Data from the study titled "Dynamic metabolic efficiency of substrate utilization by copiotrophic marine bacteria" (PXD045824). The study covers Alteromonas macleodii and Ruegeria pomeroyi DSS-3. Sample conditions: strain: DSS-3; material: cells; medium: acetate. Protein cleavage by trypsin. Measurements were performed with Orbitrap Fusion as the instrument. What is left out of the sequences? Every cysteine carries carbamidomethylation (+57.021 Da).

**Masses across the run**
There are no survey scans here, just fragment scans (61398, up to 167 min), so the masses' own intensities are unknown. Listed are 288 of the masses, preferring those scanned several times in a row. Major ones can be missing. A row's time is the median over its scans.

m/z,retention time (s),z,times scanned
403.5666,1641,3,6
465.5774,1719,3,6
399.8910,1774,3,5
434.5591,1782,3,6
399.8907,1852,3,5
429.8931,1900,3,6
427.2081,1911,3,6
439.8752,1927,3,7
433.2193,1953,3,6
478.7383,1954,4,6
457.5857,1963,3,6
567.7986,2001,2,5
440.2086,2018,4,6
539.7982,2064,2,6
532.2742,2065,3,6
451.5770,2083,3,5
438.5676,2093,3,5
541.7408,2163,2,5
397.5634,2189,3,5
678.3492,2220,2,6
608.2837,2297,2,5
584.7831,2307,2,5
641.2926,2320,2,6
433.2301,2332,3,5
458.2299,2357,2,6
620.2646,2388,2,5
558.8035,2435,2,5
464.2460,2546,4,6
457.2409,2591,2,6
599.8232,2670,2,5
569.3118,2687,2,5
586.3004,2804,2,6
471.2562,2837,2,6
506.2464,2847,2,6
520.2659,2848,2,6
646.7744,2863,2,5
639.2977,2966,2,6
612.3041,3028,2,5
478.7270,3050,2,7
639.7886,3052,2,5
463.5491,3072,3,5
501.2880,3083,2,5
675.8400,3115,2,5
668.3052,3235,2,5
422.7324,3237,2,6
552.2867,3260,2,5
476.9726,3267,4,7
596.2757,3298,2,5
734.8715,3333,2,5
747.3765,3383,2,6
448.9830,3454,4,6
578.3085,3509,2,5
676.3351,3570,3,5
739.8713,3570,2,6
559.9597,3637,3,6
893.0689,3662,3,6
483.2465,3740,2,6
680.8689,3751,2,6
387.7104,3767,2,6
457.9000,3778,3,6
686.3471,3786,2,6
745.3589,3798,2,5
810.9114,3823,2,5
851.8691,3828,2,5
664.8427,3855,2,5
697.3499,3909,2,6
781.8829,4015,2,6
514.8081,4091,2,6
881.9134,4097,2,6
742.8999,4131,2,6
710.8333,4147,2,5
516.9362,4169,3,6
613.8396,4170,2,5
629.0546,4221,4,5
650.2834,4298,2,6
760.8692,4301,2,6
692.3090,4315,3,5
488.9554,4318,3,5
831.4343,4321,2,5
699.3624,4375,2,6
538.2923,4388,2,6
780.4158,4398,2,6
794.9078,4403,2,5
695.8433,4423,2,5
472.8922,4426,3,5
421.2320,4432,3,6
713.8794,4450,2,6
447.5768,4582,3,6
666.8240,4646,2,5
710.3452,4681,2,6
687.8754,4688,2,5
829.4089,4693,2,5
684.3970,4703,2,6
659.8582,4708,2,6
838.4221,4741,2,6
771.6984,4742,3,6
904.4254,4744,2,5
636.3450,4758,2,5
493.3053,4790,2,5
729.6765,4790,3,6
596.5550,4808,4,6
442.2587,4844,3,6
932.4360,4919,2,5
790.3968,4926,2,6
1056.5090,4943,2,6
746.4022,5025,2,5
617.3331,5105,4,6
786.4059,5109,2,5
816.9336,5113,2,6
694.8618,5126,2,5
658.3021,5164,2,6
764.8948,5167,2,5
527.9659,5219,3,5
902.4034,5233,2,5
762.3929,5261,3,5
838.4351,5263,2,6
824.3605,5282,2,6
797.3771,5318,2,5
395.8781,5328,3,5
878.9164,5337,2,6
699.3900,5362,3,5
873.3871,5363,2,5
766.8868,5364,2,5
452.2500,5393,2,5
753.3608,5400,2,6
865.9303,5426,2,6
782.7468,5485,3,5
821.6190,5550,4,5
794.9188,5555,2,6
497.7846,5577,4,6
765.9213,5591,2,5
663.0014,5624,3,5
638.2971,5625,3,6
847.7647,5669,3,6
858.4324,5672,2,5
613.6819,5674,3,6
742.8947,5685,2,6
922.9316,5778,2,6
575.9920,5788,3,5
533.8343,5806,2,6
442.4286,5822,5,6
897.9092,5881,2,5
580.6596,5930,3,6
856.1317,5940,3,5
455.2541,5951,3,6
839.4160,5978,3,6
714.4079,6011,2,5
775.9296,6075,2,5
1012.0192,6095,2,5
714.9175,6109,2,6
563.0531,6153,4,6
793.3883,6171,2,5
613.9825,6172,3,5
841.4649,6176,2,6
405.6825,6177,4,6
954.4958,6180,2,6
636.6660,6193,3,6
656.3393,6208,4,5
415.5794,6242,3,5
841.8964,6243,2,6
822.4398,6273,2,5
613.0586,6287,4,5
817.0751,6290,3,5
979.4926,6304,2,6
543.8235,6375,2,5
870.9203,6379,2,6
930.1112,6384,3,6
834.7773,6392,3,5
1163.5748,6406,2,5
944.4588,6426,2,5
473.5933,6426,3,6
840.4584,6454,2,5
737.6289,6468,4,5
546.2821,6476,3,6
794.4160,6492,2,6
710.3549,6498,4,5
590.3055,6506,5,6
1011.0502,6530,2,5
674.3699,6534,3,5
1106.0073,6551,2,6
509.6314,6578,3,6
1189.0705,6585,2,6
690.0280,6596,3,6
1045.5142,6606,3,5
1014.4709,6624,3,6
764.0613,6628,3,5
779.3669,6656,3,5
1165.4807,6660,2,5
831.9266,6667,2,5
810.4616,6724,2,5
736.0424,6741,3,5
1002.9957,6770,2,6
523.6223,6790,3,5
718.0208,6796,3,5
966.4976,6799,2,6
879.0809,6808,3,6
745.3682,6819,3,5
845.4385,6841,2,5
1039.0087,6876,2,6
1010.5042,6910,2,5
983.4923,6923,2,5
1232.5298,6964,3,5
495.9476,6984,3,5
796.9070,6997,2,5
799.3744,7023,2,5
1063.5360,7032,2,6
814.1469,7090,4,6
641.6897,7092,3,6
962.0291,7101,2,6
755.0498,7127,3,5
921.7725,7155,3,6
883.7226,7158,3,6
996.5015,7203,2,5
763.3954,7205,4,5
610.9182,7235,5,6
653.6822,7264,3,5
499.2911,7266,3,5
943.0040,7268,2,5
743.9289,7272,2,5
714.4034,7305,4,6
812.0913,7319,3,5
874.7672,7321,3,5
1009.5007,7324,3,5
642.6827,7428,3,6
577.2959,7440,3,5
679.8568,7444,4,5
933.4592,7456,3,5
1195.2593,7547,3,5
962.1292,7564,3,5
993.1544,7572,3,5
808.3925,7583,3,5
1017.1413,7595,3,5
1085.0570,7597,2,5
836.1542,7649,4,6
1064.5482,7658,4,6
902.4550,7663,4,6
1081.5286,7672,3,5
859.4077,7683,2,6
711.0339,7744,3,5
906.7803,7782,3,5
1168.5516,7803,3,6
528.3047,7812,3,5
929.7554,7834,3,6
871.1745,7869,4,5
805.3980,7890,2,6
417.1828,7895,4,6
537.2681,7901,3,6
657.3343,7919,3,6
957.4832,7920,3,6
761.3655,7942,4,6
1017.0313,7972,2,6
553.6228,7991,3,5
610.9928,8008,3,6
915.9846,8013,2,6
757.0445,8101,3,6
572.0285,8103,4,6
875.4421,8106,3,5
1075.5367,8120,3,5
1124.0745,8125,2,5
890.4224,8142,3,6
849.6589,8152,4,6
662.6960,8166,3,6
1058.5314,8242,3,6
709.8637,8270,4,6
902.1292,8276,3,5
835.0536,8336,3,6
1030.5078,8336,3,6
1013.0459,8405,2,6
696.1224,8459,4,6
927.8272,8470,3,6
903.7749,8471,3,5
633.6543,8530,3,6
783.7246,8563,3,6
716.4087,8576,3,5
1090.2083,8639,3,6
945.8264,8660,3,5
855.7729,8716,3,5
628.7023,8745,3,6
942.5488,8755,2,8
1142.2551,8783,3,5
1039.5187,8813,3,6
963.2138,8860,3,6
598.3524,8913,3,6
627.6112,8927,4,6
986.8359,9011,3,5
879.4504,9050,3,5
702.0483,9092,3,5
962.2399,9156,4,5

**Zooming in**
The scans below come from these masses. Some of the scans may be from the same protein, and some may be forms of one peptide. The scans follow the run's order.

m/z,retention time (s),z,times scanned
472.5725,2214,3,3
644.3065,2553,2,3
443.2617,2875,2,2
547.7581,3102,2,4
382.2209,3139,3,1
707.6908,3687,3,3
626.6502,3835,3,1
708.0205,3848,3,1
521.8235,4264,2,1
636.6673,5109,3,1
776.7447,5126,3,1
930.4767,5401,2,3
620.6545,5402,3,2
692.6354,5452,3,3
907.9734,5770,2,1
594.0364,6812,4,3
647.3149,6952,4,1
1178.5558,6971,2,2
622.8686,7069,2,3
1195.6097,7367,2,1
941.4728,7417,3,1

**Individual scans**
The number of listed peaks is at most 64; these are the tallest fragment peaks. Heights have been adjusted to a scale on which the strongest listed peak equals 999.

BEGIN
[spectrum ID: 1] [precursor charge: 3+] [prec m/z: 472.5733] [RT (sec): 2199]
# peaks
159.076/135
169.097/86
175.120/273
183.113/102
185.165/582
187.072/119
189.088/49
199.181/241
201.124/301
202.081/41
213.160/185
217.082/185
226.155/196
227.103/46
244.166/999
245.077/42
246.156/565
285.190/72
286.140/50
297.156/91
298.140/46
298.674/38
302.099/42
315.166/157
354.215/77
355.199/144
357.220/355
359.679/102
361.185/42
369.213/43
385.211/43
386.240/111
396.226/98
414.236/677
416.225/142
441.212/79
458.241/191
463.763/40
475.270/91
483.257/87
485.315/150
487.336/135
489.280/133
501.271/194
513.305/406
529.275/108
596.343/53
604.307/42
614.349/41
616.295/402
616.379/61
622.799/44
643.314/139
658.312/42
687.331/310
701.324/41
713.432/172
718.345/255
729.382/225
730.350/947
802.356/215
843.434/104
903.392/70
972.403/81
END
Peak assignments: 244.166 y2; 414.236 b4; 513.305 b5; 616.295 y5; 687.331 y6; 729.382 b7; 802.356 y7; 226.155 y2-H2O; 501.271 y4; 315.166 b3; 355.199 y3-NH3; 386.240 a4; 396.226 b4-H2O; 297.156 b3-H2O; 483.257 y4-H2O; 169.097 b2-NH3; 354.215 y3-H2O; 596.343 b6-H2O; 286.140 internal GEV; 298.140 b3-NH3; 385.211 internal GEVV; 302.099 internal DAD; 614.349 b6; 298.674 b6-H2O++
Candidate: KGEVVTDADEQPK (confident, 99%)
From: Acetyl-CoA C-acetyltransferase (SPO3408, Q5LN04)
Likely co-fragmented peptide: VLSNAPDAR, charge 2, m/z 471.75; its peaks: 175.120 y1; 213.160 b2; 246.156 y2; 361.185 y3; 458.241 y4; 529.275 y5; 643.314 y6; 730.350 y7; 843.434 y8

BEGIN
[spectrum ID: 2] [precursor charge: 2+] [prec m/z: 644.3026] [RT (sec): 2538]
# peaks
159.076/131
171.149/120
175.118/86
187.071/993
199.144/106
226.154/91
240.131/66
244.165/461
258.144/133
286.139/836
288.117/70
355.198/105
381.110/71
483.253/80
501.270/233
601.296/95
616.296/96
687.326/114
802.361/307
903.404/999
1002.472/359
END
Relative to scan 1, the neutral mass is about 128.11 Da lighter. Recurring here: that scan's y2, y4, y5, y6 and y7.
Peak assignments: 903.404 y8; 187.071 b2; 286.139 b3; 244.165 y2; 1002.472 y9; 802.361 y7; 501.270 y4; 258.144 a3; 159.076 a2; 171.149 internal VV-CO; 687.326 y6; 199.144 internal VV; 355.198 y3-NH3; 616.296 y5; 226.154 y2-H2O; 483.253 y4-H2O; 288.117 internal TDA
Candidate: GEVVTDADEQPK (fairly confident, 90%)
From: Acetyl-CoA C-acetyltransferase (SPO3408, Q5LN04)

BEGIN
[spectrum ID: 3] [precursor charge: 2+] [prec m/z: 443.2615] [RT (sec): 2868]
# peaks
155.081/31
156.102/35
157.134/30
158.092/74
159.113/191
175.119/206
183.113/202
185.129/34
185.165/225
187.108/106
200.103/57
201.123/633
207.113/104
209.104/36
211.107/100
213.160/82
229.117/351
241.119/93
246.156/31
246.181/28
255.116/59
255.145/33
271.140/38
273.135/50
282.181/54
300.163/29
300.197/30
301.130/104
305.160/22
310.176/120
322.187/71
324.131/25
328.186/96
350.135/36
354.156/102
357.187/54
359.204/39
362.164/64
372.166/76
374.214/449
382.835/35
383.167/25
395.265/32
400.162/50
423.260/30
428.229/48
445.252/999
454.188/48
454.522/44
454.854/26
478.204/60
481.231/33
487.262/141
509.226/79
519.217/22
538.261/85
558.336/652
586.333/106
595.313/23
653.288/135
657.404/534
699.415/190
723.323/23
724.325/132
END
Peak assignments: 445.252 y5; 558.336 y6; 201.123 a2; 657.404 y7; 374.214 y4; 229.117 b2; 185.165 internal VI-CO; 175.119 y1; 310.176 b3-H2O; 211.107 b2-H2O; 328.186 b3; 213.160 internal VI; 158.092 y1-NH3; 200.103 internal AGA; 357.187 y4-NH3; 428.229 y5-NH3; 271.140 internal AGAA; 185.129 internal IA; 246.156 y2; 423.260 b4-H2O; 157.134 internal IA-CO; 300.163 y3-NH3
Candidate: EVVIAGAAR (confident, 99%)
From: Acetyl-CoA C-acetyltransferase (SPO3408, Q5LN04)

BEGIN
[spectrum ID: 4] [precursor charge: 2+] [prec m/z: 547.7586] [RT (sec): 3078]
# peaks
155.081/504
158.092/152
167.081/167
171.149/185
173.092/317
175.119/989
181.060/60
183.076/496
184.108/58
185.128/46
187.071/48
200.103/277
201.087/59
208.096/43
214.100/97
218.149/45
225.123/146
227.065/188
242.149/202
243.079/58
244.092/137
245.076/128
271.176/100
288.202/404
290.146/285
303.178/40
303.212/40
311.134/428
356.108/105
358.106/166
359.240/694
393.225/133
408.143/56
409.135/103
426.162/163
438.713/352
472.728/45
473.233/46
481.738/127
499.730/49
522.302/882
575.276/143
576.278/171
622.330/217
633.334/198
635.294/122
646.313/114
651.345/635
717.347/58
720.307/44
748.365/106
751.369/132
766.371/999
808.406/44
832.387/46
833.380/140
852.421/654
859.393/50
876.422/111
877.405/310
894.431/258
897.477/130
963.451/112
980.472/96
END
Peak assignments: 766.371 y6; 175.119 y1; 522.302 y4; 359.240 y3; 651.345 y5; 183.076 b2-H2O; 311.134 b3-H2O; 288.202 y2; 438.713 y7-H2O++; 173.092 a2; 877.405 y7-NH3; 200.103 internal AQ; 894.431 y7; 633.334 y5-H2O; 227.065 internal DE-H2O; 426.162 b4-H2O; 158.092 y1-NH3; 244.092 internal QD; 245.076 internal DE; 876.422 y7-H2O; 748.365 y6-H2O; 271.176 y2-NH3; 201.087 b2; 185.128 internal AL
Candidate: EAQDEYALR (confident, 99%)
From: Acetyl-CoA C-acetyltransferase (SPO3408, Q5LN04)

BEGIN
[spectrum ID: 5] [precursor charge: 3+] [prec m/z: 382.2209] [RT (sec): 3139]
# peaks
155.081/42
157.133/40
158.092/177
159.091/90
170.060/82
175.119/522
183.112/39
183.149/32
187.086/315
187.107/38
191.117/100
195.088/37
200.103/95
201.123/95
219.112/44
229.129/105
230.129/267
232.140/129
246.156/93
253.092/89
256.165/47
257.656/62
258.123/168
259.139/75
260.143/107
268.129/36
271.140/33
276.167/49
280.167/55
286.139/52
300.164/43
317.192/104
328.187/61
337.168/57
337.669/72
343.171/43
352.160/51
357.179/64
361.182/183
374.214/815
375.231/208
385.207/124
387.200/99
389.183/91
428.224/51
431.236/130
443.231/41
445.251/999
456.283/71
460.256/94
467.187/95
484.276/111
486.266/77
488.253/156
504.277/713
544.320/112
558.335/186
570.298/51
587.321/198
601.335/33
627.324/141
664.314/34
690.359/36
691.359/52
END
Relative to scan 3, this peptide measures about 259.13 Da heavier. Shared peaks include that scan's y1, y2, y4, y5 and y6. Moved by the same mass: scan 3's b2 to 488.253 (b4 here), b3 to 587.321 (b5 here).
Peak assignments: 445.251 y5; 374.214 y4; 175.119 y1; 587.321 b5; 558.335 y6; 158.092 y1-NH3; 488.253 b4; 260.143 b2; 229.129 y2-NH3; 317.192 y3; 200.103 internal AGA; 460.256 a4; 246.156 y2; 389.183 b3; 456.283 internal KEVV; 328.187 internal EVV; 570.298 b5-NH3; 428.224 y5-NH3; 300.164 y3-NH3; 271.140 internal AGAA
Candidate: MKEVVIAGAAR (confident, 99%)
From: Acetyl-CoA C-acetyltransferase (SPO3408, Q5LN04)

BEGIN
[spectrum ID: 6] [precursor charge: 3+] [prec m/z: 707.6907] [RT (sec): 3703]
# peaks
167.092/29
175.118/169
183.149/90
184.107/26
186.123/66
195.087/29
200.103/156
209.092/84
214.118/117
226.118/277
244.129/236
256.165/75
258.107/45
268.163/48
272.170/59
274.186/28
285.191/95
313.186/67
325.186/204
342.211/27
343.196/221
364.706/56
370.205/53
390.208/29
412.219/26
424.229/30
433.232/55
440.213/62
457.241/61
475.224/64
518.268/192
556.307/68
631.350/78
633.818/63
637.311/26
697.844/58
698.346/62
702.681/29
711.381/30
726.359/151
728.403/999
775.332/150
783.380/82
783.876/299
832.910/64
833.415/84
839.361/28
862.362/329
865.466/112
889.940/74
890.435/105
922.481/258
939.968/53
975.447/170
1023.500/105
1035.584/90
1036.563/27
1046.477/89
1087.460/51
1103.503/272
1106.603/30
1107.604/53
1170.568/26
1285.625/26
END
Peak assignments: 728.403 y8; 226.118 b2-H2O; 922.481 y10; 244.129 b2; 343.196 b3; 325.186 b3-H2O; 518.268 y6; 175.118 y1; 726.359 y16++; 214.118 internal VN; 865.466 y9; 890.435 y19++ isotope; 833.415 y18++ isotope; 783.380 y17++; 631.350 y7; 889.940 y19++; 556.307 b5; 313.186 internal VNV; 186.123 internal VN-CO; 832.910 y18++; 633.818 y13++; 698.346 y15++ isotope; 440.213 b4-NH3; 457.241 b4; 697.844 y15++; 364.706 y8++; 433.232 y9++; 268.163 internal PIG; 424.229 y9-H2O++; 1106.603 y12; 711.381 y8-NH3; 390.208 y4; 167.092 internal GH-CO; 195.087 internal GH; 342.211 internal KVN
Candidate: DKVNVNGGACALGHPIGASGAR (confident, 99%)
From: Acetyl-CoA C-acetyltransferase (SPO3408, Q5LN04)

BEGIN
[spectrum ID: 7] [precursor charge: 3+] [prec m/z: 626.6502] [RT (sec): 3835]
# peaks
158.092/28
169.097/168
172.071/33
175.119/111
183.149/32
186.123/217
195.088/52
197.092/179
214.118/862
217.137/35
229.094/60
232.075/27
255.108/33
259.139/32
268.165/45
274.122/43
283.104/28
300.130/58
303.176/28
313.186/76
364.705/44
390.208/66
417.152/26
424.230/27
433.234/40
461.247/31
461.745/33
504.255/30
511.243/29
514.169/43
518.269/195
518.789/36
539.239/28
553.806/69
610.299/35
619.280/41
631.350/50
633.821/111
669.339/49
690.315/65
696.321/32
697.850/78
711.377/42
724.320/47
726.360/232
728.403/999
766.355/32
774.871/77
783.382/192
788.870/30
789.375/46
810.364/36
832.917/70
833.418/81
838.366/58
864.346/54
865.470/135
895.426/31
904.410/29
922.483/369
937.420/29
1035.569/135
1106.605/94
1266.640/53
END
Compared with scan 6, the neutral mass is about 243.12 Da lighter. The peaks in common include scan 6's y9++, y10, y12, y13++, y15++, y16++, y17++ and y18++. Moved by the same mass: that scan's b4 to 214.118 (b2 here), b5 to 313.186 (b3 here).
Peak assignments: 728.403 y8; 214.118 b2; 922.483 y10; 726.360 y16++; 186.123 a2; 518.269 y6; 783.382 y17++; 197.092 b2-NH3; 1035.569 y11; 865.470 y9; 175.119 y1; 633.821 y13++; 1106.605 y12; 833.418 y18++ isotope; 697.850 y15++; 774.871 y17-NH3++; 313.186 b3; 832.917 y18++; 553.806 y12++; 390.208 y4; 229.094 internal NGG; 300.130 internal NGGA; 1266.640 y13; 195.088 internal GH; 631.350 y7; 669.339 y14++; 268.165 internal PIG; 364.705 y8++; 711.377 y8-NH3; 433.234 y9++; 461.745 y10++; 172.071 internal NG; 461.247 y5; 303.176 y3; 158.092 y1-NH3; 232.075 internal AC; 424.230 y9-H2O++
Candidate: VNVNGGACALGHPIGASGAR (confident, 99%)
From: Acetyl-CoA C-acetyltransferase (SPO3408, Q5LN04)

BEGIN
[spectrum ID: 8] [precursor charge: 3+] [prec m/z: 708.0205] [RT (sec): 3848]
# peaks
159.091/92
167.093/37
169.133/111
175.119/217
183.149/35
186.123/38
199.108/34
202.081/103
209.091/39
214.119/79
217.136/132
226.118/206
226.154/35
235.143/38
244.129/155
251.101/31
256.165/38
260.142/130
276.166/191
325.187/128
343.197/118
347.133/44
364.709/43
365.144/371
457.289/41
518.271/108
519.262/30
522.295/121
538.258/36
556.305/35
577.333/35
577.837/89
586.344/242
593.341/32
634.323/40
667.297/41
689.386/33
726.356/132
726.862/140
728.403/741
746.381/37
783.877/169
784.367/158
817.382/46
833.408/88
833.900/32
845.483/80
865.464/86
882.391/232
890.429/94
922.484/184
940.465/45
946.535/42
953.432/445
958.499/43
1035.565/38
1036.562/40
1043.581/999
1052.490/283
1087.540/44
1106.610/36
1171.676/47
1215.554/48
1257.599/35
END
Relative to scan 6, this peptide measures about 0.99 Da heavier. Shared peaks include that scan's y1, y6, y8, y8++, y9, y10, y12 and y16++. Shifted by that mass, divided by the ion's charge: that scan's y17++ to 783.877, y18++ to 833.408, y19++ to 890.429.
Peak assignments: 728.403 y8; 175.119 y1; 226.118 b2-H2O; 922.484 y10; 783.877 y17++; 244.129 b2; 726.862 y16++ isotope; 726.356 y16++; 325.187 b3-H2O; 343.197 b3; 518.271 y6; 890.429 y19++; 833.408 y18++; 865.464 y9; 364.709 y8++; 1036.562 y11 isotope; 1035.565 y11; 1106.610 y12; 1257.599 b13; 556.305 b5
Candidate: DKVNVN[Deamidated]GGACALGHPIGASGAR (fairly confident, 95%)
From: Acetyl-CoA C-acetyltransferase (SPO3408, Q5LN04)

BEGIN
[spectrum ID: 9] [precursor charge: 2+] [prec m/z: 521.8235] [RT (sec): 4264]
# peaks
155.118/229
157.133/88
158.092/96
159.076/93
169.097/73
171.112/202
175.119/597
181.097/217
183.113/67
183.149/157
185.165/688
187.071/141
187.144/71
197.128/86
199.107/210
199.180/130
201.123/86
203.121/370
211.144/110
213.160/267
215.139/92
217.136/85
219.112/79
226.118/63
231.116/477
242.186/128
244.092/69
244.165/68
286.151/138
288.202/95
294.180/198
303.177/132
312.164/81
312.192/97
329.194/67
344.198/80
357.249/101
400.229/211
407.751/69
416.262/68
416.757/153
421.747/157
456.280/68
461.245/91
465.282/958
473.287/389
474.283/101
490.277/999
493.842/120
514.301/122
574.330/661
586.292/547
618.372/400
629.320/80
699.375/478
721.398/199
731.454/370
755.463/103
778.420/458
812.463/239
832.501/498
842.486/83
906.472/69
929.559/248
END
Peak assignments: 490.277 y4; 465.282 y8++; 175.119 y1; 832.501 y7; 618.372 y5; 731.454 y6; 929.559 y8; 294.180 b3-H2O; 183.149 a2; 416.757 y7++; 211.144 b2; 312.192 b3; 158.092 y1-NH3; 407.751 y7-H2O++; 456.280 y8-H2O++
Candidate: IPTLKPAFR (confident, 99%)
From: Acetyl-CoA C-acetyltransferase (SPO3408, Q5LN04)
Likely co-fragmented peptide: LVADGSNQGFTGLQR, charge 3, m/z 521.60; its peaks: 213.160 b2; 303.177 y2; 416.262 y3; 473.287 y4; 574.330 y5; 721.398 y6; 778.420 y7

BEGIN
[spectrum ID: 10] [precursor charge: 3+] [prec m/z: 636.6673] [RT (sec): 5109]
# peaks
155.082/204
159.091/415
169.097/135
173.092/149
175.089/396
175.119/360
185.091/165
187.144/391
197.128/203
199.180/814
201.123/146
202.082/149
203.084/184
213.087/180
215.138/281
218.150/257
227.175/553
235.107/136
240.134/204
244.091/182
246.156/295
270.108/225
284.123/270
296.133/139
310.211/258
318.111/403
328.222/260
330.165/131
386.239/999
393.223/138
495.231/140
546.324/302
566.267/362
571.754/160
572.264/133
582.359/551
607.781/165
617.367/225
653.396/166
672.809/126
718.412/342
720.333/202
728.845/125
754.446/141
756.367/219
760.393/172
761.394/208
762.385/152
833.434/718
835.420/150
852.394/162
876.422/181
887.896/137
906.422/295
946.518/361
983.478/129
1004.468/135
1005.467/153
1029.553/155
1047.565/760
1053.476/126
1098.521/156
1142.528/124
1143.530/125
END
Peak assignments: 386.239 y4; 582.359 y6; 159.091 imm W; 566.267 b6; 906.422 b9; 218.150 y2; 240.134 internal PAA; 720.333 b8; 653.396 y7; 201.123 y2-NH3; 754.446 y8; 495.231 b5; 296.133 b3; 1053.476 b10
Candidate: ASHAQAPGWFTTAPVPAAK (fairly confident, 90%)
From: Acetyl-CoA C-acetyltransferase (SPO3408, Q5LN04)

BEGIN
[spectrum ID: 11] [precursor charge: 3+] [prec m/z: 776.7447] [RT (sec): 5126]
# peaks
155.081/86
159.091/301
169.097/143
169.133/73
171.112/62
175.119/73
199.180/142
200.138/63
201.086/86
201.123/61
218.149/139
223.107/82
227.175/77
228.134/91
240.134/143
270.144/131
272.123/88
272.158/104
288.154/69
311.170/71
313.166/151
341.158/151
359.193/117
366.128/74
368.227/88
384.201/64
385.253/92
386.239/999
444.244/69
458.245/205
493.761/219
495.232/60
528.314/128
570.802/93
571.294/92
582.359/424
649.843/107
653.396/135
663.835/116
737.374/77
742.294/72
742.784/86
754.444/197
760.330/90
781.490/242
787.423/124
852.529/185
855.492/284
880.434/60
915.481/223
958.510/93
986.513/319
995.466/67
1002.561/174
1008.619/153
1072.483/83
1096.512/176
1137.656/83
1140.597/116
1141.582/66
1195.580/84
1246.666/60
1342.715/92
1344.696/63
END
Against scan 10, this peptide measures about 420.23 Da heavier. The peaks in common include scan 10's y2, y4, y6, y7 and y8. Moved by the same mass: scan 10's b5 to 915.481 (b9 here), b6 to 986.513 (b10 here).
Peak assignments: 386.239 y4; 582.359 y6; 986.513 b10; 159.091 imm W; 855.492 y9; 915.481 b9; 493.761 b10++; 458.245 b9++; 754.444 y8; 1002.561 y10; 341.158 internal PGW; 169.097 internal AP; 240.134 internal PAA; 199.180 a2; 218.149 y2; 653.396 y7; 270.144 internal TAP; 787.423 b8; 663.835 b13++; 1140.597 b12; 272.158 y3-NH3; 570.802 b12++; 1342.715 y13; 368.227 y4-H2O; 155.081 internal PG; 227.175 b2; 737.374 b14++; 200.138 y2-H2O; 171.112 internal LG; 201.123 y2-NH3
Candidate: ILGHASHAQAPGWFTTAPVPAAK (confident, 99%)
From: Acetyl-CoA C-acetyltransferase (SPO3408, Q5LN04)
Likely co-fragmented peptide: AAAEAEGVAPISVPIR, charge 2, m/z 775.93; its peaks: 175.119 y1; 385.253 y3; 781.490 y7; 852.529 y8; 1008.619 y10; 1137.656 y11

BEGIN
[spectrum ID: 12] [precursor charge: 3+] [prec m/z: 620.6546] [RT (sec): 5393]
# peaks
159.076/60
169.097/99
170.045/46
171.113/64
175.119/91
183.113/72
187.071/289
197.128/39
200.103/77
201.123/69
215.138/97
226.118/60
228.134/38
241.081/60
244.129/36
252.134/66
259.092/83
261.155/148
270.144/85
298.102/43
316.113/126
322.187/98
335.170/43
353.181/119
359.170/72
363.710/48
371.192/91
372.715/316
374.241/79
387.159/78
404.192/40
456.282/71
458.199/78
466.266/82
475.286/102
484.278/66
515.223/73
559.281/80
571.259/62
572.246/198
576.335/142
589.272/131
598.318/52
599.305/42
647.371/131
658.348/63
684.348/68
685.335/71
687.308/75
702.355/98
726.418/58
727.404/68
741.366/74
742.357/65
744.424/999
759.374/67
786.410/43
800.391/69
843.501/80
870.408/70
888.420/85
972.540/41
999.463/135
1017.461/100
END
Peak assignments: 744.424 y7; 372.715 y7++; 187.071 internal GE; 572.246 b7-NH3; 261.155 y2; 576.335 y5; 589.272 b7; 647.371 y6; 316.113 internal GEE; 475.286 y4; 1017.461 b11; 169.097 internal PA; 702.355 b8; 215.138 internal TL; 371.192 internal PATT; 888.420 b10; 270.144 internal PAT; 259.092 internal EE; 374.241 y3; 458.199 b5-NH3; 200.103 b2; 741.366 b9-H2O; 515.223 b6-NH3; 685.335 b8-NH3; 870.408 b10-H2O; 684.348 b8-H2O; 727.404 y7-NH3; 759.374 b9; 484.278 internal PATTL; 252.134 internal PAT-H2O; 742.357 b9-NH3; 171.113 internal GL; 571.259 b7-H2O; 241.081 internal EE-H2O; 159.076 internal GE-CO; 726.418 y7-H2O; 598.318 internal PATTLN; 363.710 y7-H2O++; 298.102 internal GEE-H2O; 972.540 y9; 404.192 b4; 197.128 internal VP; 228.134 internal LN; 244.129 y2-NH3
Candidate: QAGFAGGLGEEVPATTLNK (confident, 99%)
From: Acetyl-CoA C-acetyltransferase (SPO3408, Q5LN04)

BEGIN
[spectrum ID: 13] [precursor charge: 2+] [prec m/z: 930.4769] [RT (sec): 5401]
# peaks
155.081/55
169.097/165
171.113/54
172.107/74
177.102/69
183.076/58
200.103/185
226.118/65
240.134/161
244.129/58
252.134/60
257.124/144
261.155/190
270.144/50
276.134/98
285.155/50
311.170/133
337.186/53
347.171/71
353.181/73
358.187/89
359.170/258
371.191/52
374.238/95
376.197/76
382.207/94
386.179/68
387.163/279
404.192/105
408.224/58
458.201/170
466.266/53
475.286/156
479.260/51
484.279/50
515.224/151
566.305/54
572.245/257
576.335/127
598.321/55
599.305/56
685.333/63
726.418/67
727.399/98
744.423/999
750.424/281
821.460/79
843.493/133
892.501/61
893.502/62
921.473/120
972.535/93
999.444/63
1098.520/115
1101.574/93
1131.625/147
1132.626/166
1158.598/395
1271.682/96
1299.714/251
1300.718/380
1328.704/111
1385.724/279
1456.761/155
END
Same neutral mass as scan 12, at another charge and at about the same time. The peaks in common include scan 12's b2, b4, y2, y3, y4, y5, y7 and y9.
Peak assignments: 744.423 y7; 1158.598 y11; 1385.724 y14; 387.163 b4-NH3; 572.245 b7-NH3; 261.155 y2; 200.103 b2; 458.201 b5-NH3; 169.097 internal PA; 475.286 y4; 1456.761 y15; 515.224 b6-NH3; 257.124 b3; 843.493 y8; 576.335 y5; 921.473 prec-H2O++; 1098.520 b12-H2O; 1328.704 y13; 404.192 b4; 727.399 y7-NH3; 276.134 internal AGF; 1271.682 y12; 374.238 y3; 972.535 y9; 1101.574 y10; 376.197 a4; 172.107 a2; 347.171 internal AGFA; 386.179 b4-H2O; 726.418 y7-H2O; 685.333 b8-NH3; 999.444 b11-H2O; 252.134 internal PAT-H2O; 183.076 b2-NH3; 244.129 y2-NH3; 598.321 internal PATTLN; 171.113 internal GL; 371.191 internal PATT; 270.144 internal PAT; 484.279 internal PATTL; 285.155 internal GGLG
Candidate: QAGFAGGLGEEVPATTLNK (confident, 99%)
From: Acetyl-CoA C-acetyltransferase (SPO3408, Q5LN04)

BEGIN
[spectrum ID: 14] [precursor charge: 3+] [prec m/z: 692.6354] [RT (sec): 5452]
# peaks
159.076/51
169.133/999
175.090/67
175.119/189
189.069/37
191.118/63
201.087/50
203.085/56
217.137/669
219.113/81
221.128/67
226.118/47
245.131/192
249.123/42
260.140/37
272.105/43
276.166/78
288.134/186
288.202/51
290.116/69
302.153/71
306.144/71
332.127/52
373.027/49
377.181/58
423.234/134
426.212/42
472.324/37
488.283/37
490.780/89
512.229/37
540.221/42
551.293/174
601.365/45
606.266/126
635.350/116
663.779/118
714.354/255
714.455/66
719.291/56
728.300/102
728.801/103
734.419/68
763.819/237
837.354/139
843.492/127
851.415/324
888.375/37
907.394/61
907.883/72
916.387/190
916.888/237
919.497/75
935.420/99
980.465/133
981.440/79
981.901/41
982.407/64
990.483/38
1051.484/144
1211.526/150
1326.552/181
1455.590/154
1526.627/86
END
Peak assignments: 217.137 a2; 851.415 y6; 714.354 y5; 916.888 y15++ isotope; 763.819 y12++; 245.131 b2; 916.387 y15++; 175.119 y1; 288.134 internal GTF-H2O; 1326.552 y10; 551.293 y4; 1455.590 y11; 1211.526 y9; 837.354 y13++; 423.234 y3; 980.465 y7; 606.266 y9++; 663.779 y10++; 728.801 y11++ isotope; 728.300 y11++; 1526.627 y12; 219.113 internal FA; 276.166 y2; 907.883 y15-NH3++; 302.153 b3; 306.144 internal GTF; 290.116 internal MGT; 221.128 internal TF-CO; 982.407 y16++ isotope; 191.118 internal FA-CO; 377.181 internal QFT; 719.291 y11-H2O++; 159.076 internal GT; 201.087 internal AE; 272.105 internal MGT-H2O; 249.123 internal TF; 426.212 y6++; 981.901 y16++; 189.069 internal MG
Candidate: LMGTFAEDCAEHYQFTR (confident, 99%)
From: Acetyl-CoA C-acetyltransferase (SPO3408, Q5LN04)

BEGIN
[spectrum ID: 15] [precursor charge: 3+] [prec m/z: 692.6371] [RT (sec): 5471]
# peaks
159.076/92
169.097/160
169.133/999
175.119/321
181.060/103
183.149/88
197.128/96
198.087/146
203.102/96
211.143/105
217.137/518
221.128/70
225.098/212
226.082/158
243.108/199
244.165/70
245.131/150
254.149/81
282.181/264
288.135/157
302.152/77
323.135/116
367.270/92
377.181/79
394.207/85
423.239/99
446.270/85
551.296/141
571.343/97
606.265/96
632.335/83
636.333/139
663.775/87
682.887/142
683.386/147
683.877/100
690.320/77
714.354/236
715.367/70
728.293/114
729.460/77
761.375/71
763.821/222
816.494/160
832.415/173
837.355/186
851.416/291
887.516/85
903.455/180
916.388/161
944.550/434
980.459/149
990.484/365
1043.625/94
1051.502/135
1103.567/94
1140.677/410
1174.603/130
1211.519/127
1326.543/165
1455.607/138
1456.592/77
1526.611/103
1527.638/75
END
The same precursor as scan 14 and at about the same time. Recurring here: that scan's y10, y10++, y11, y11++, y12, y12++, y13++ and y15++.
Peak assignments: 217.137 a2; 175.119 y1; 851.416 y6; 714.354 y5; 763.821 y12++; 837.355 y13++; 1326.543 y10; 916.388 y15++; 245.131 b2; 980.459 y7; 551.296 y4; 1455.607 y11; 1051.502 y8; 1211.519 y9; 728.293 y11++; 1526.611 y12; 423.239 y3; 606.265 y9++; 663.775 y10++; 377.181 internal QFT; 302.152 b3
Candidate: LMGTFAEDCAEHYQFTR (confident, 99%)
From: Acetyl-CoA C-acetyltransferase (SPO3408, Q5LN04)
Likely co-fragmented peptide: QNPVGASALVALSR, charge 2, m/z 691.89; its peaks: 243.108 b2; 446.270 y4; 729.460 y7; 816.494 y8; 944.550 y10; 1043.625 y11; 1140.677 y12

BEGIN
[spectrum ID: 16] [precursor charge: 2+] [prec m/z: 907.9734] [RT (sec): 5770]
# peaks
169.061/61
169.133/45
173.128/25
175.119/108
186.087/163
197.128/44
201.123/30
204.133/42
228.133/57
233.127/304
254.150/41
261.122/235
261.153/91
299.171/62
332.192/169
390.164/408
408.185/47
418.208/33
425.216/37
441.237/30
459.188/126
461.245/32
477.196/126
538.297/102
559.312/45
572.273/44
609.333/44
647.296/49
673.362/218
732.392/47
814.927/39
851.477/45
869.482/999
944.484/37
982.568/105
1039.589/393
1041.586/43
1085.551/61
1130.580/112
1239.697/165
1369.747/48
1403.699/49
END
Peak assignments: 869.482 y10; 390.164 internal PYE; 1039.589 y12; 233.127 internal PY-CO; 261.122 internal PY; 673.362 y8; 332.192 y4; 1239.697 y14; 186.087 b2; 477.196 internal PYES; 982.568 y11; 538.297 internal PVGGNI; 261.153 y3; 299.171 internal NIA; 169.061 b2-NH3; 228.133 internal NI; 169.133 internal PV-CO; 559.312 y6; 197.128 internal PV; 204.133 y2; 254.150 internal PVG; 814.927 y17++; 425.216 internal PVGGN; 201.123 internal SL; 173.128 internal SL-CO
Candidate: GQPYESLGLPVGGNIAGGK picked at isotope +1 (fairly confident, 90%)

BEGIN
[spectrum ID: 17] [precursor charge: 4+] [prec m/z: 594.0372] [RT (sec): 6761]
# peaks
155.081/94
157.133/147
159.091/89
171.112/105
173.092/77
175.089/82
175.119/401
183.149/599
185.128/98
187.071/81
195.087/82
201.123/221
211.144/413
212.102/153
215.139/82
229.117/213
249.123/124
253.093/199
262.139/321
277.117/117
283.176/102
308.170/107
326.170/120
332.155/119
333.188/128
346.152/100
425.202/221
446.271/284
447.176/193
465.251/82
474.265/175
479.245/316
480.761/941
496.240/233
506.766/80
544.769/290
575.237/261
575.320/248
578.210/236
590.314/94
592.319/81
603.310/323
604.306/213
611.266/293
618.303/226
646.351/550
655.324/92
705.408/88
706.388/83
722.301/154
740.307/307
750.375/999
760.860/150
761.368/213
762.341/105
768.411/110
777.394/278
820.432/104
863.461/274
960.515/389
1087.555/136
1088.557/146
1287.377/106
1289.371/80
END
Peak assignments: 262.139 y2; 479.245 b9++; 740.307 y6; 611.266 y5; 544.769 b10++; 496.240 y4; 618.303 b11++; 425.202 y3; 761.368 b14++ isotope; 722.301 y6-H2O; 760.860 b14++; 308.170 b3; 171.112 b2; 820.432 b8; 705.408 b7; 592.319 b6
Candidate: IGHGQVIDHMFLDGLEDAYDK (confident, 99%)
From: Acetyl-CoA C-acetyltransferase (SPO3408, Q5LN04)
Likely co-fragmented peptide: LDPLFEALDR, charge 2, m/z 594.82; its peaks: 175.119 y1; 229.117 b2; 326.170 b3; 474.265 y4; 603.310 y5; 750.375 y6; 863.461 y7; 960.515 y8

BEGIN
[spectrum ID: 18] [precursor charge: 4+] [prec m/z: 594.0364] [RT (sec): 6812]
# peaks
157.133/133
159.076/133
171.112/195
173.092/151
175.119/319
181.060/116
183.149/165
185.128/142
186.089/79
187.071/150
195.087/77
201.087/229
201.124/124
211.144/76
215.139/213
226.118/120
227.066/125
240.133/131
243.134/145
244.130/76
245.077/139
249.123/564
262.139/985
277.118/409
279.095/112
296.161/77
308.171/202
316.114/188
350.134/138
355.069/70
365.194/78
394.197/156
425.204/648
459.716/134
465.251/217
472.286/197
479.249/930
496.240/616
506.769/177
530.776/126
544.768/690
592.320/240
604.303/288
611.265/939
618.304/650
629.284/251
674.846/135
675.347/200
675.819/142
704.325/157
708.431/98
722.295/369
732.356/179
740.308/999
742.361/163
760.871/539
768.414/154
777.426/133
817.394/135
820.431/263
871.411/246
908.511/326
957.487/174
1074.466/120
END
Same precursor as scan 17. Shared peaks include scan 17's b10++, b11++, b14++, y2, y3, y4, y5 and y6.
Peak assignments: 740.308 y6; 262.139 y2; 611.265 y5; 479.249 b9++; 544.768 b10++; 618.304 b11++; 425.204 y3; 496.240 y4; 760.871 b14++; 722.295 y6-H2O; 820.431 b8; 592.320 b6; 215.139 internal LE-CO; 308.171 b3; 675.347 b12++ isotope; 171.112 b2; 316.114 internal EDA; 732.356 b13++; 957.487 b9; 187.071 internal DA; 243.134 internal LE; 245.077 internal ED; 350.134 internal DAY; 674.846 b12++; 159.076 internal DA-CO; 227.066 internal ED-H2O; 279.095 internal YD; 365.194 b4; 195.087 internal GH; 244.130 y2-H2O
Candidate: IGHGQVIDHMFLDGLEDAYDK (confident, 99%)
From: Acetyl-CoA C-acetyltransferase (SPO3408, Q5LN04)

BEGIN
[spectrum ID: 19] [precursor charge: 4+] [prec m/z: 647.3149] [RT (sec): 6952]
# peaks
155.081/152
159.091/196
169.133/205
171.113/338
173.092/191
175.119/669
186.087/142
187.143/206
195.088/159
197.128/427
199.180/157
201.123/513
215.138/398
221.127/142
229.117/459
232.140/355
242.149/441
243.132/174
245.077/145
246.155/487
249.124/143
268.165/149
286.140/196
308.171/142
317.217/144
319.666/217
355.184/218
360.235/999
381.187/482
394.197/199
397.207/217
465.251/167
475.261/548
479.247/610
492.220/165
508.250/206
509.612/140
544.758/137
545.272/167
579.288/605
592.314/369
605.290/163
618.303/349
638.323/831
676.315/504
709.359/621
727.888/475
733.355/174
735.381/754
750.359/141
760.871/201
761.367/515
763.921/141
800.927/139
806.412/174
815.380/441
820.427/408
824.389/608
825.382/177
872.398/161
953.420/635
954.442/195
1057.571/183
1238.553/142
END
Relative to scan 17, this peptide measures about 213.11 Da heavier. The peaks in common include that scan's b2, b3, b6, b8, b9++, b11++ and b14++. Shifted by that mass: that scan's y2 to 475.261 (y4 here), y3 to 638.323 (y5 here), y4 to 709.359 (y6 here), y5 to 824.389 (y7 here), y6 to 953.420 (y8 here).
Peak assignments: 360.235 y3; 638.323 y5; 175.119 y1; 953.420 y8; 709.359 y6; 479.247 b9++; 824.389 y7; 475.261 y4; 201.123 internal ID-CO; 229.117 internal ID; 815.380 y14++; 820.427 b8; 215.138 internal LE-CO; 592.314 b6; 232.140 y2; 618.303 b11++; 171.113 b2; 355.184 y6++; 319.666 y5++; 760.871 b14++; 159.091 y4+++; 286.140 internal LDG; 243.132 internal LE; 545.272 b15+++; 195.088 internal GH; 245.077 internal ED; 1238.553 y11; 186.087 internal GQ; 308.171 b3
Candidate: IGHGQVIDHMFLDGLEDAYDKGR (confident, 99%)
From: Acetyl-CoA C-acetyltransferase (SPO3408, Q5LN04)

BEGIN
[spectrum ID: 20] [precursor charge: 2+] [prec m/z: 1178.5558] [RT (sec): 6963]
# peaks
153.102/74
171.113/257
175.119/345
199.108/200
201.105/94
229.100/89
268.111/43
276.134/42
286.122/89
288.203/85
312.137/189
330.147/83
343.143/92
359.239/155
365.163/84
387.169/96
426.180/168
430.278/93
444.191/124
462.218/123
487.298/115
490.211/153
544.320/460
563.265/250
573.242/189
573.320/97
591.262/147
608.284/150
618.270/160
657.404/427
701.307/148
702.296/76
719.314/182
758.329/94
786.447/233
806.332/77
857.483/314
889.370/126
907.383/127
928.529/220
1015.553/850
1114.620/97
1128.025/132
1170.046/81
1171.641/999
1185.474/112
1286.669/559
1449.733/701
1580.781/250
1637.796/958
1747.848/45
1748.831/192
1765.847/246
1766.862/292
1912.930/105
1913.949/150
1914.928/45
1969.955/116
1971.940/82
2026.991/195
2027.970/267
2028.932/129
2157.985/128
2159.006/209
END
Peak assignments: 1171.641 y13; 1637.796 y17; 1015.553 y11; 1449.733 y15; 1286.669 y14; 544.320 y6; 657.404 y7; 175.119 y1; 857.483 y9; 1766.862 y18 isotope; 171.113 a2; 1580.781 y16; 563.265 a6; 1765.847 y18; 786.447 y8; 928.529 y10; 2159.006 y22 isotope; 199.108 b2; 1748.831 y18-NH3; 573.242 b6-H2O; 312.137 b3-H2O; 719.314 b7; 426.180 b5-H2O; 618.270 internal PMGGFQ; 359.239 y3; 490.211 internal PMGGF; 1913.949 y19 isotope; 701.307 b7-H2O; 591.262 b6; 1128.025 y23++; 2157.985 y22; 907.383 b9; 889.370 b9-H2O; 444.191 b5; 1969.955 y20; 487.298 y5; 1185.474 b11; 1912.930 y19; 1114.620 y12; 387.169 b4; 758.329 b8-H2O; 201.105 internal PM-CO; 430.278 y4; 343.143 internal PMGG; 229.100 internal PM; 286.122 internal PMG; 288.203 y2; 330.147 b3; 1170.046 prec-NH3++; 702.296 b7-NH3; 1747.848 y18-H2O; 276.134 internal FQ
Candidate: TPMGGFQGMYDGVSAAELGGAAIR (confident, 99%)
From: Acetyl-CoA C-acetyltransferase (SPO3408, Q5LN04)

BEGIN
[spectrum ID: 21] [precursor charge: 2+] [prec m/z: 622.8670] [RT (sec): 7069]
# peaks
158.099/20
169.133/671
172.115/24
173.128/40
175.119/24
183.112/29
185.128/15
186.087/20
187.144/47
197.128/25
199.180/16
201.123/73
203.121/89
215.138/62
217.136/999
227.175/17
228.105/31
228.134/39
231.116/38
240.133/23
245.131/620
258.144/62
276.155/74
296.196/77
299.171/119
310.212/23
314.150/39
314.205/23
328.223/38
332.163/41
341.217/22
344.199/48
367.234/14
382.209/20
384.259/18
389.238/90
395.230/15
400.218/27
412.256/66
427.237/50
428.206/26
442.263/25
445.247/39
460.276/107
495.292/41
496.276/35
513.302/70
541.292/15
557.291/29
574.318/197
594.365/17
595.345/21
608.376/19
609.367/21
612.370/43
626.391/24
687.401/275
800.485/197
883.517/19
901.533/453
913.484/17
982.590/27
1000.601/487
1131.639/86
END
Peak assignments: 217.136 a2; 245.131 b2; 1000.601 y9; 901.533 y8; 687.401 y6; 800.485 y7; 574.318 y5; 299.171 internal LNA; 460.276 y4; 389.238 y3; 203.121 internal MV-CO; 1131.639 y10; 296.196 internal VTL-H2O; 276.155 y2; 201.123 internal VT; 412.256 internal LLNA; 258.144 y2-H2O; 215.138 internal TL; 427.237 b4-H2O; 344.199 b3; 187.144 internal TL-CO; 332.163 internal MVT; 173.128 internal VT-CO; 445.247 b4; 228.134 internal LN; 314.150 internal MVT-H2O; 328.223 internal TLL; 231.116 internal MV; 183.112 internal VT-H2O; 557.291 y5-NH3; 982.590 y9-H2O; 197.128 internal TL-H2O; 442.263 y4-H2O; 310.212 internal TLL-H2O; 314.205 internal VTL; 341.217 internal LLN; 186.087 internal NA; 883.517 y8-H2O; 227.175 internal LL; 199.180 internal LL-CO; 185.128 internal AL
Candidate: IMVTLLNALEK (confident, 99%)
From: Acetyl-CoA C-acetyltransferase (SPO3408, Q5LN04)

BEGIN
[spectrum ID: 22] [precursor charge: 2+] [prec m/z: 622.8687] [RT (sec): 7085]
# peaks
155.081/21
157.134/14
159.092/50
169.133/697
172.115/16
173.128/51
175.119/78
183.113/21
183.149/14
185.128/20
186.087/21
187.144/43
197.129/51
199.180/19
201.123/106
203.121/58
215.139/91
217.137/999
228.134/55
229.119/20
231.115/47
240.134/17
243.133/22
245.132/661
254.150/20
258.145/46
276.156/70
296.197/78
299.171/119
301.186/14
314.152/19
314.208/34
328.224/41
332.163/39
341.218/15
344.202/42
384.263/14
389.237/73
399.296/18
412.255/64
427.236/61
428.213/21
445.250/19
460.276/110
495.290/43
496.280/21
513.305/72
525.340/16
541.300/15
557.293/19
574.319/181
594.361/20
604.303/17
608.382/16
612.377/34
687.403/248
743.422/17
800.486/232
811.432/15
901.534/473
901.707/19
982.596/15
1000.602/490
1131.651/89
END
Same precursor as scan 21 and at about the same time. Shared peaks include that scan's y3, y4, y5, y6, y7, y8, y9 and y10.
Peak assignments: 217.137 a2; 245.132 b2; 1000.602 y9; 901.534 y8; 687.403 y6; 800.486 y7; 574.319 y5; 299.171 internal LNA; 460.276 y4; 201.123 internal VT; 215.139 internal TL; 1131.651 y10; 296.197 internal VTL-H2O; 389.237 y3; 276.156 y2; 412.255 internal LLNA; 427.236 b4-H2O; 203.121 internal MV-CO; 228.134 internal LN; 197.129 internal TL-H2O; 173.128 internal VT-CO; 231.115 internal MV; 258.145 y2-H2O; 187.144 internal TL-CO; 344.202 b3; 328.224 internal TLL; 332.163 internal MVT; 314.208 internal VTL; 243.133 internal LE; 186.087 internal NA; 183.113 internal VT-H2O; 428.213 internal NALE; 185.128 internal AL; 557.293 y5-NH3; 445.250 b4; 314.152 internal MVT-H2O; 982.596 y9-H2O; 341.218 internal LLN; 157.134 internal AL-CO
Candidate: IMVTLLNALEK (confident, 99%)
From: Acetyl-CoA C-acetyltransferase (SPO3408, Q5LN04)

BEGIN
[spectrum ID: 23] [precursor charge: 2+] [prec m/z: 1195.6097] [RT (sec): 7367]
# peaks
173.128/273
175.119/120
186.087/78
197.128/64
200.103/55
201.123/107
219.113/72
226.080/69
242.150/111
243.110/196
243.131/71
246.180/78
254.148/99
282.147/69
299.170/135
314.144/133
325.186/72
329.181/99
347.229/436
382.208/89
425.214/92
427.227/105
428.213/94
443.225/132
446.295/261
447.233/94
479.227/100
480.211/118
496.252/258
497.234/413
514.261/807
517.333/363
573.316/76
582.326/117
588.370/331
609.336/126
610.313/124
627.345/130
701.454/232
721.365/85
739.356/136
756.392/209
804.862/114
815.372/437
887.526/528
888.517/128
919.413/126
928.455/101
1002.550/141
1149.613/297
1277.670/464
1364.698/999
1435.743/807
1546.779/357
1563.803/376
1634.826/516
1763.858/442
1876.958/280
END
Peak assignments: 1364.698 y14; 514.261 b5; 1435.743 y15; 887.526 y9; 1634.826 y17; 1277.670 y13; 1763.858 y18; 347.229 y3; 497.234 b5-NH3; 1563.803 y16; 517.333 y5; 1546.779 y16-NH3; 588.370 y6; 1149.613 y11; 1876.958 y19; 173.128 a2; 446.295 y4; 496.252 b5-H2O; 701.454 y7; 756.392 b7; 243.110 internal QN; 1002.550 y10; 739.356 b7-NH3; 299.170 internal NAL; 314.144 internal QNA; 443.225 b4; 627.345 b6; 609.336 b6-H2O; 610.313 b6-NH3; 242.150 internal LQ; 201.123 b2; 427.227 internal LQNA; 329.181 b3; 428.213 internal NALE; 425.214 b4-H2O; 246.180 y2; 186.087 internal NA; 219.113 internal AF; 243.131 internal LE; 200.103 internal AQ
Candidate: SLQNALEAQASGAFDGEIAAVTVK (confident, 99%)
From: Acetyl-CoA C-acetyltransferase (SPO3408, Q5LN04)

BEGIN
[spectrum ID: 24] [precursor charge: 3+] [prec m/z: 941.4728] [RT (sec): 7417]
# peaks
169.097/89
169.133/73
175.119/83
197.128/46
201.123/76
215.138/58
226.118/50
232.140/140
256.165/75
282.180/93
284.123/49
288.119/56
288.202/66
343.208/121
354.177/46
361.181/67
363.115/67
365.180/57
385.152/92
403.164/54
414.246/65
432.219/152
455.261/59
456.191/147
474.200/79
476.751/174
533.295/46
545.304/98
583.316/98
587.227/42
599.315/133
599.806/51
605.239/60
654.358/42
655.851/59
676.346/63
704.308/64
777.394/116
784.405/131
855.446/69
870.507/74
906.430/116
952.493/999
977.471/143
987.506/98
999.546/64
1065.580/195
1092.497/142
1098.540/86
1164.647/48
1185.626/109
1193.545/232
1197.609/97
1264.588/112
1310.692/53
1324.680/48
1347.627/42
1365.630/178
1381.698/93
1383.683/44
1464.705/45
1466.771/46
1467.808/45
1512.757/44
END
Peak assignments: 952.493 y10; 1065.580 y11; 476.751 y10++; 784.405 y8; 343.208 y3; 583.316 b8; 1197.609 b14; 1381.698 y14; 282.180 internal LPA; 169.097 internal PA; 1098.540 b13; 175.119 y1; 201.123 internal TV; 256.165 b3; 855.446 y9; 414.246 y4; 455.261 b6; 1310.692 b15; 226.118 internal PAG; 1164.647 y12; 1324.680 y13; 354.177 internal PAGQ; 533.295 y11++; 654.358 b9
Candidate: AALAGAGAATVDEVLMGCVLPAGQGQAPAR (fairly confident, 90%)
From: Acetyl-CoA C-acetyltransferase (SPO3408, Q5LN04)
Likely co-fragmented peptide: EICAMVDGPVSAEVTATDAETMIAEGR, charge 3, m/z 941.76; its peaks: 232.140 y2; 361.181 y3; 403.164 b3; 432.219 y4; 474.200 b4; 545.304 y5; 605.239 b5; 676.346 y6; 704.308 b6; 777.394 y7; 906.430 y8; 977.471 y9; 1092.497 y10; 1193.545 y11; 1264.588 y12; 1365.630 y13; 1464.705 y14

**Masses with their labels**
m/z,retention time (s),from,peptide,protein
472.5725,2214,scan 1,KGEVVTDADEQPK,Acetyl-CoA C-acetyltransferase (Q5LN04)
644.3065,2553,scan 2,GEVVTDADEQPK,Acetyl-CoA C-acetyltransferase (Q5LN04)
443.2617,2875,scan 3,EVVIAGAAR,Acetyl-CoA C-acetyltransferase (Q5LN04)
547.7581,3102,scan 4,EAQDEYALR,Acetyl-CoA C-acetyltransferase (Q5LN04)
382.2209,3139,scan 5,MKEVVIAGAAR,Acetyl-CoA C-acetyltransferase (Q5LN04)
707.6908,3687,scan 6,DKVNVNGGACALGHPIGASGAR,Acetyl-CoA C-acetyltransferase (Q5LN04)
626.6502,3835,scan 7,VNVNGGACALGHPIGASGAR,Acetyl-CoA C-acetyltransferase (Q5LN04)
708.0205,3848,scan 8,DKVNVN[Deamidated]GGACALGHPIGASGAR,Acetyl-CoA C-acetyltransferase (Q5LN04)
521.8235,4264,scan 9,IPTLKPAFR,Acetyl-CoA C-acetyltransferase (Q5LN04)
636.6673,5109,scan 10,ASHAQAPGWFTTAPVPAAK,Acetyl-CoA C-acetyltransferase (Q5LN04)
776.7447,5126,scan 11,ILGHASHAQAPGWFTTAPVPAAK,Acetyl-CoA C-acetyltransferase (Q5LN04)
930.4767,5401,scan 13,QAGFAGGLGEEVPATTLNK,Acetyl-CoA C-acetyltransferase (Q5LN04)
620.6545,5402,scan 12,QAGFAGGLGEEVPATTLNK,Acetyl-CoA C-acetyltransferase (Q5LN04)
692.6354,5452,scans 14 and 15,LMGTFAEDCAEHYQFTR,Acetyl-CoA C-acetyltransferase (Q5LN04)
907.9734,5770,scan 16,GQPYESLGLPVGGNIAGGK picked at isotope +1,-
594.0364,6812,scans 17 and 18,IGHGQVIDHMFLDGLEDAYDK,Acetyl-CoA C-acetyltransferase (Q5LN04)
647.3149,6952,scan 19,IGHGQVIDHMFLDGLEDAYDKGR,Acetyl-CoA C-acetyltransferase (Q5LN04)
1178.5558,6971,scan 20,TPMGGFQGMYDGVSAAELGGAAIR,Acetyl-CoA C-acetyltransferase (Q5LN04)
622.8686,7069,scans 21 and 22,IMVTLLNALEK,Acetyl-CoA C-acetyltransferase (Q5LN04)
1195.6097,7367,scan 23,SLQNALEAQASGAFDGEIAAVTVK,Acetyl-CoA C-acetyltransferase (Q5LN04)
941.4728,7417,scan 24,AALAGAGAATVDEVLMGCVLPAGQGQAPAR,Acetyl-CoA C-acetyltransferase (Q5LN04)

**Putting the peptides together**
- Scans 1, 2, 3, 4, 5, 6, 7, 8, 9, 10, 11, 12, 13, 14, 15, 17, 18, 19, 20, 21, 22, 23 and 24: 18 peptides of Acetyl-CoA C-acetyltransferase (SPO3408, Q5LN04). These scans cover residues 1-84, 132-204, 207-219, 226-234, 273-295 and 333-365 of its 390 residues.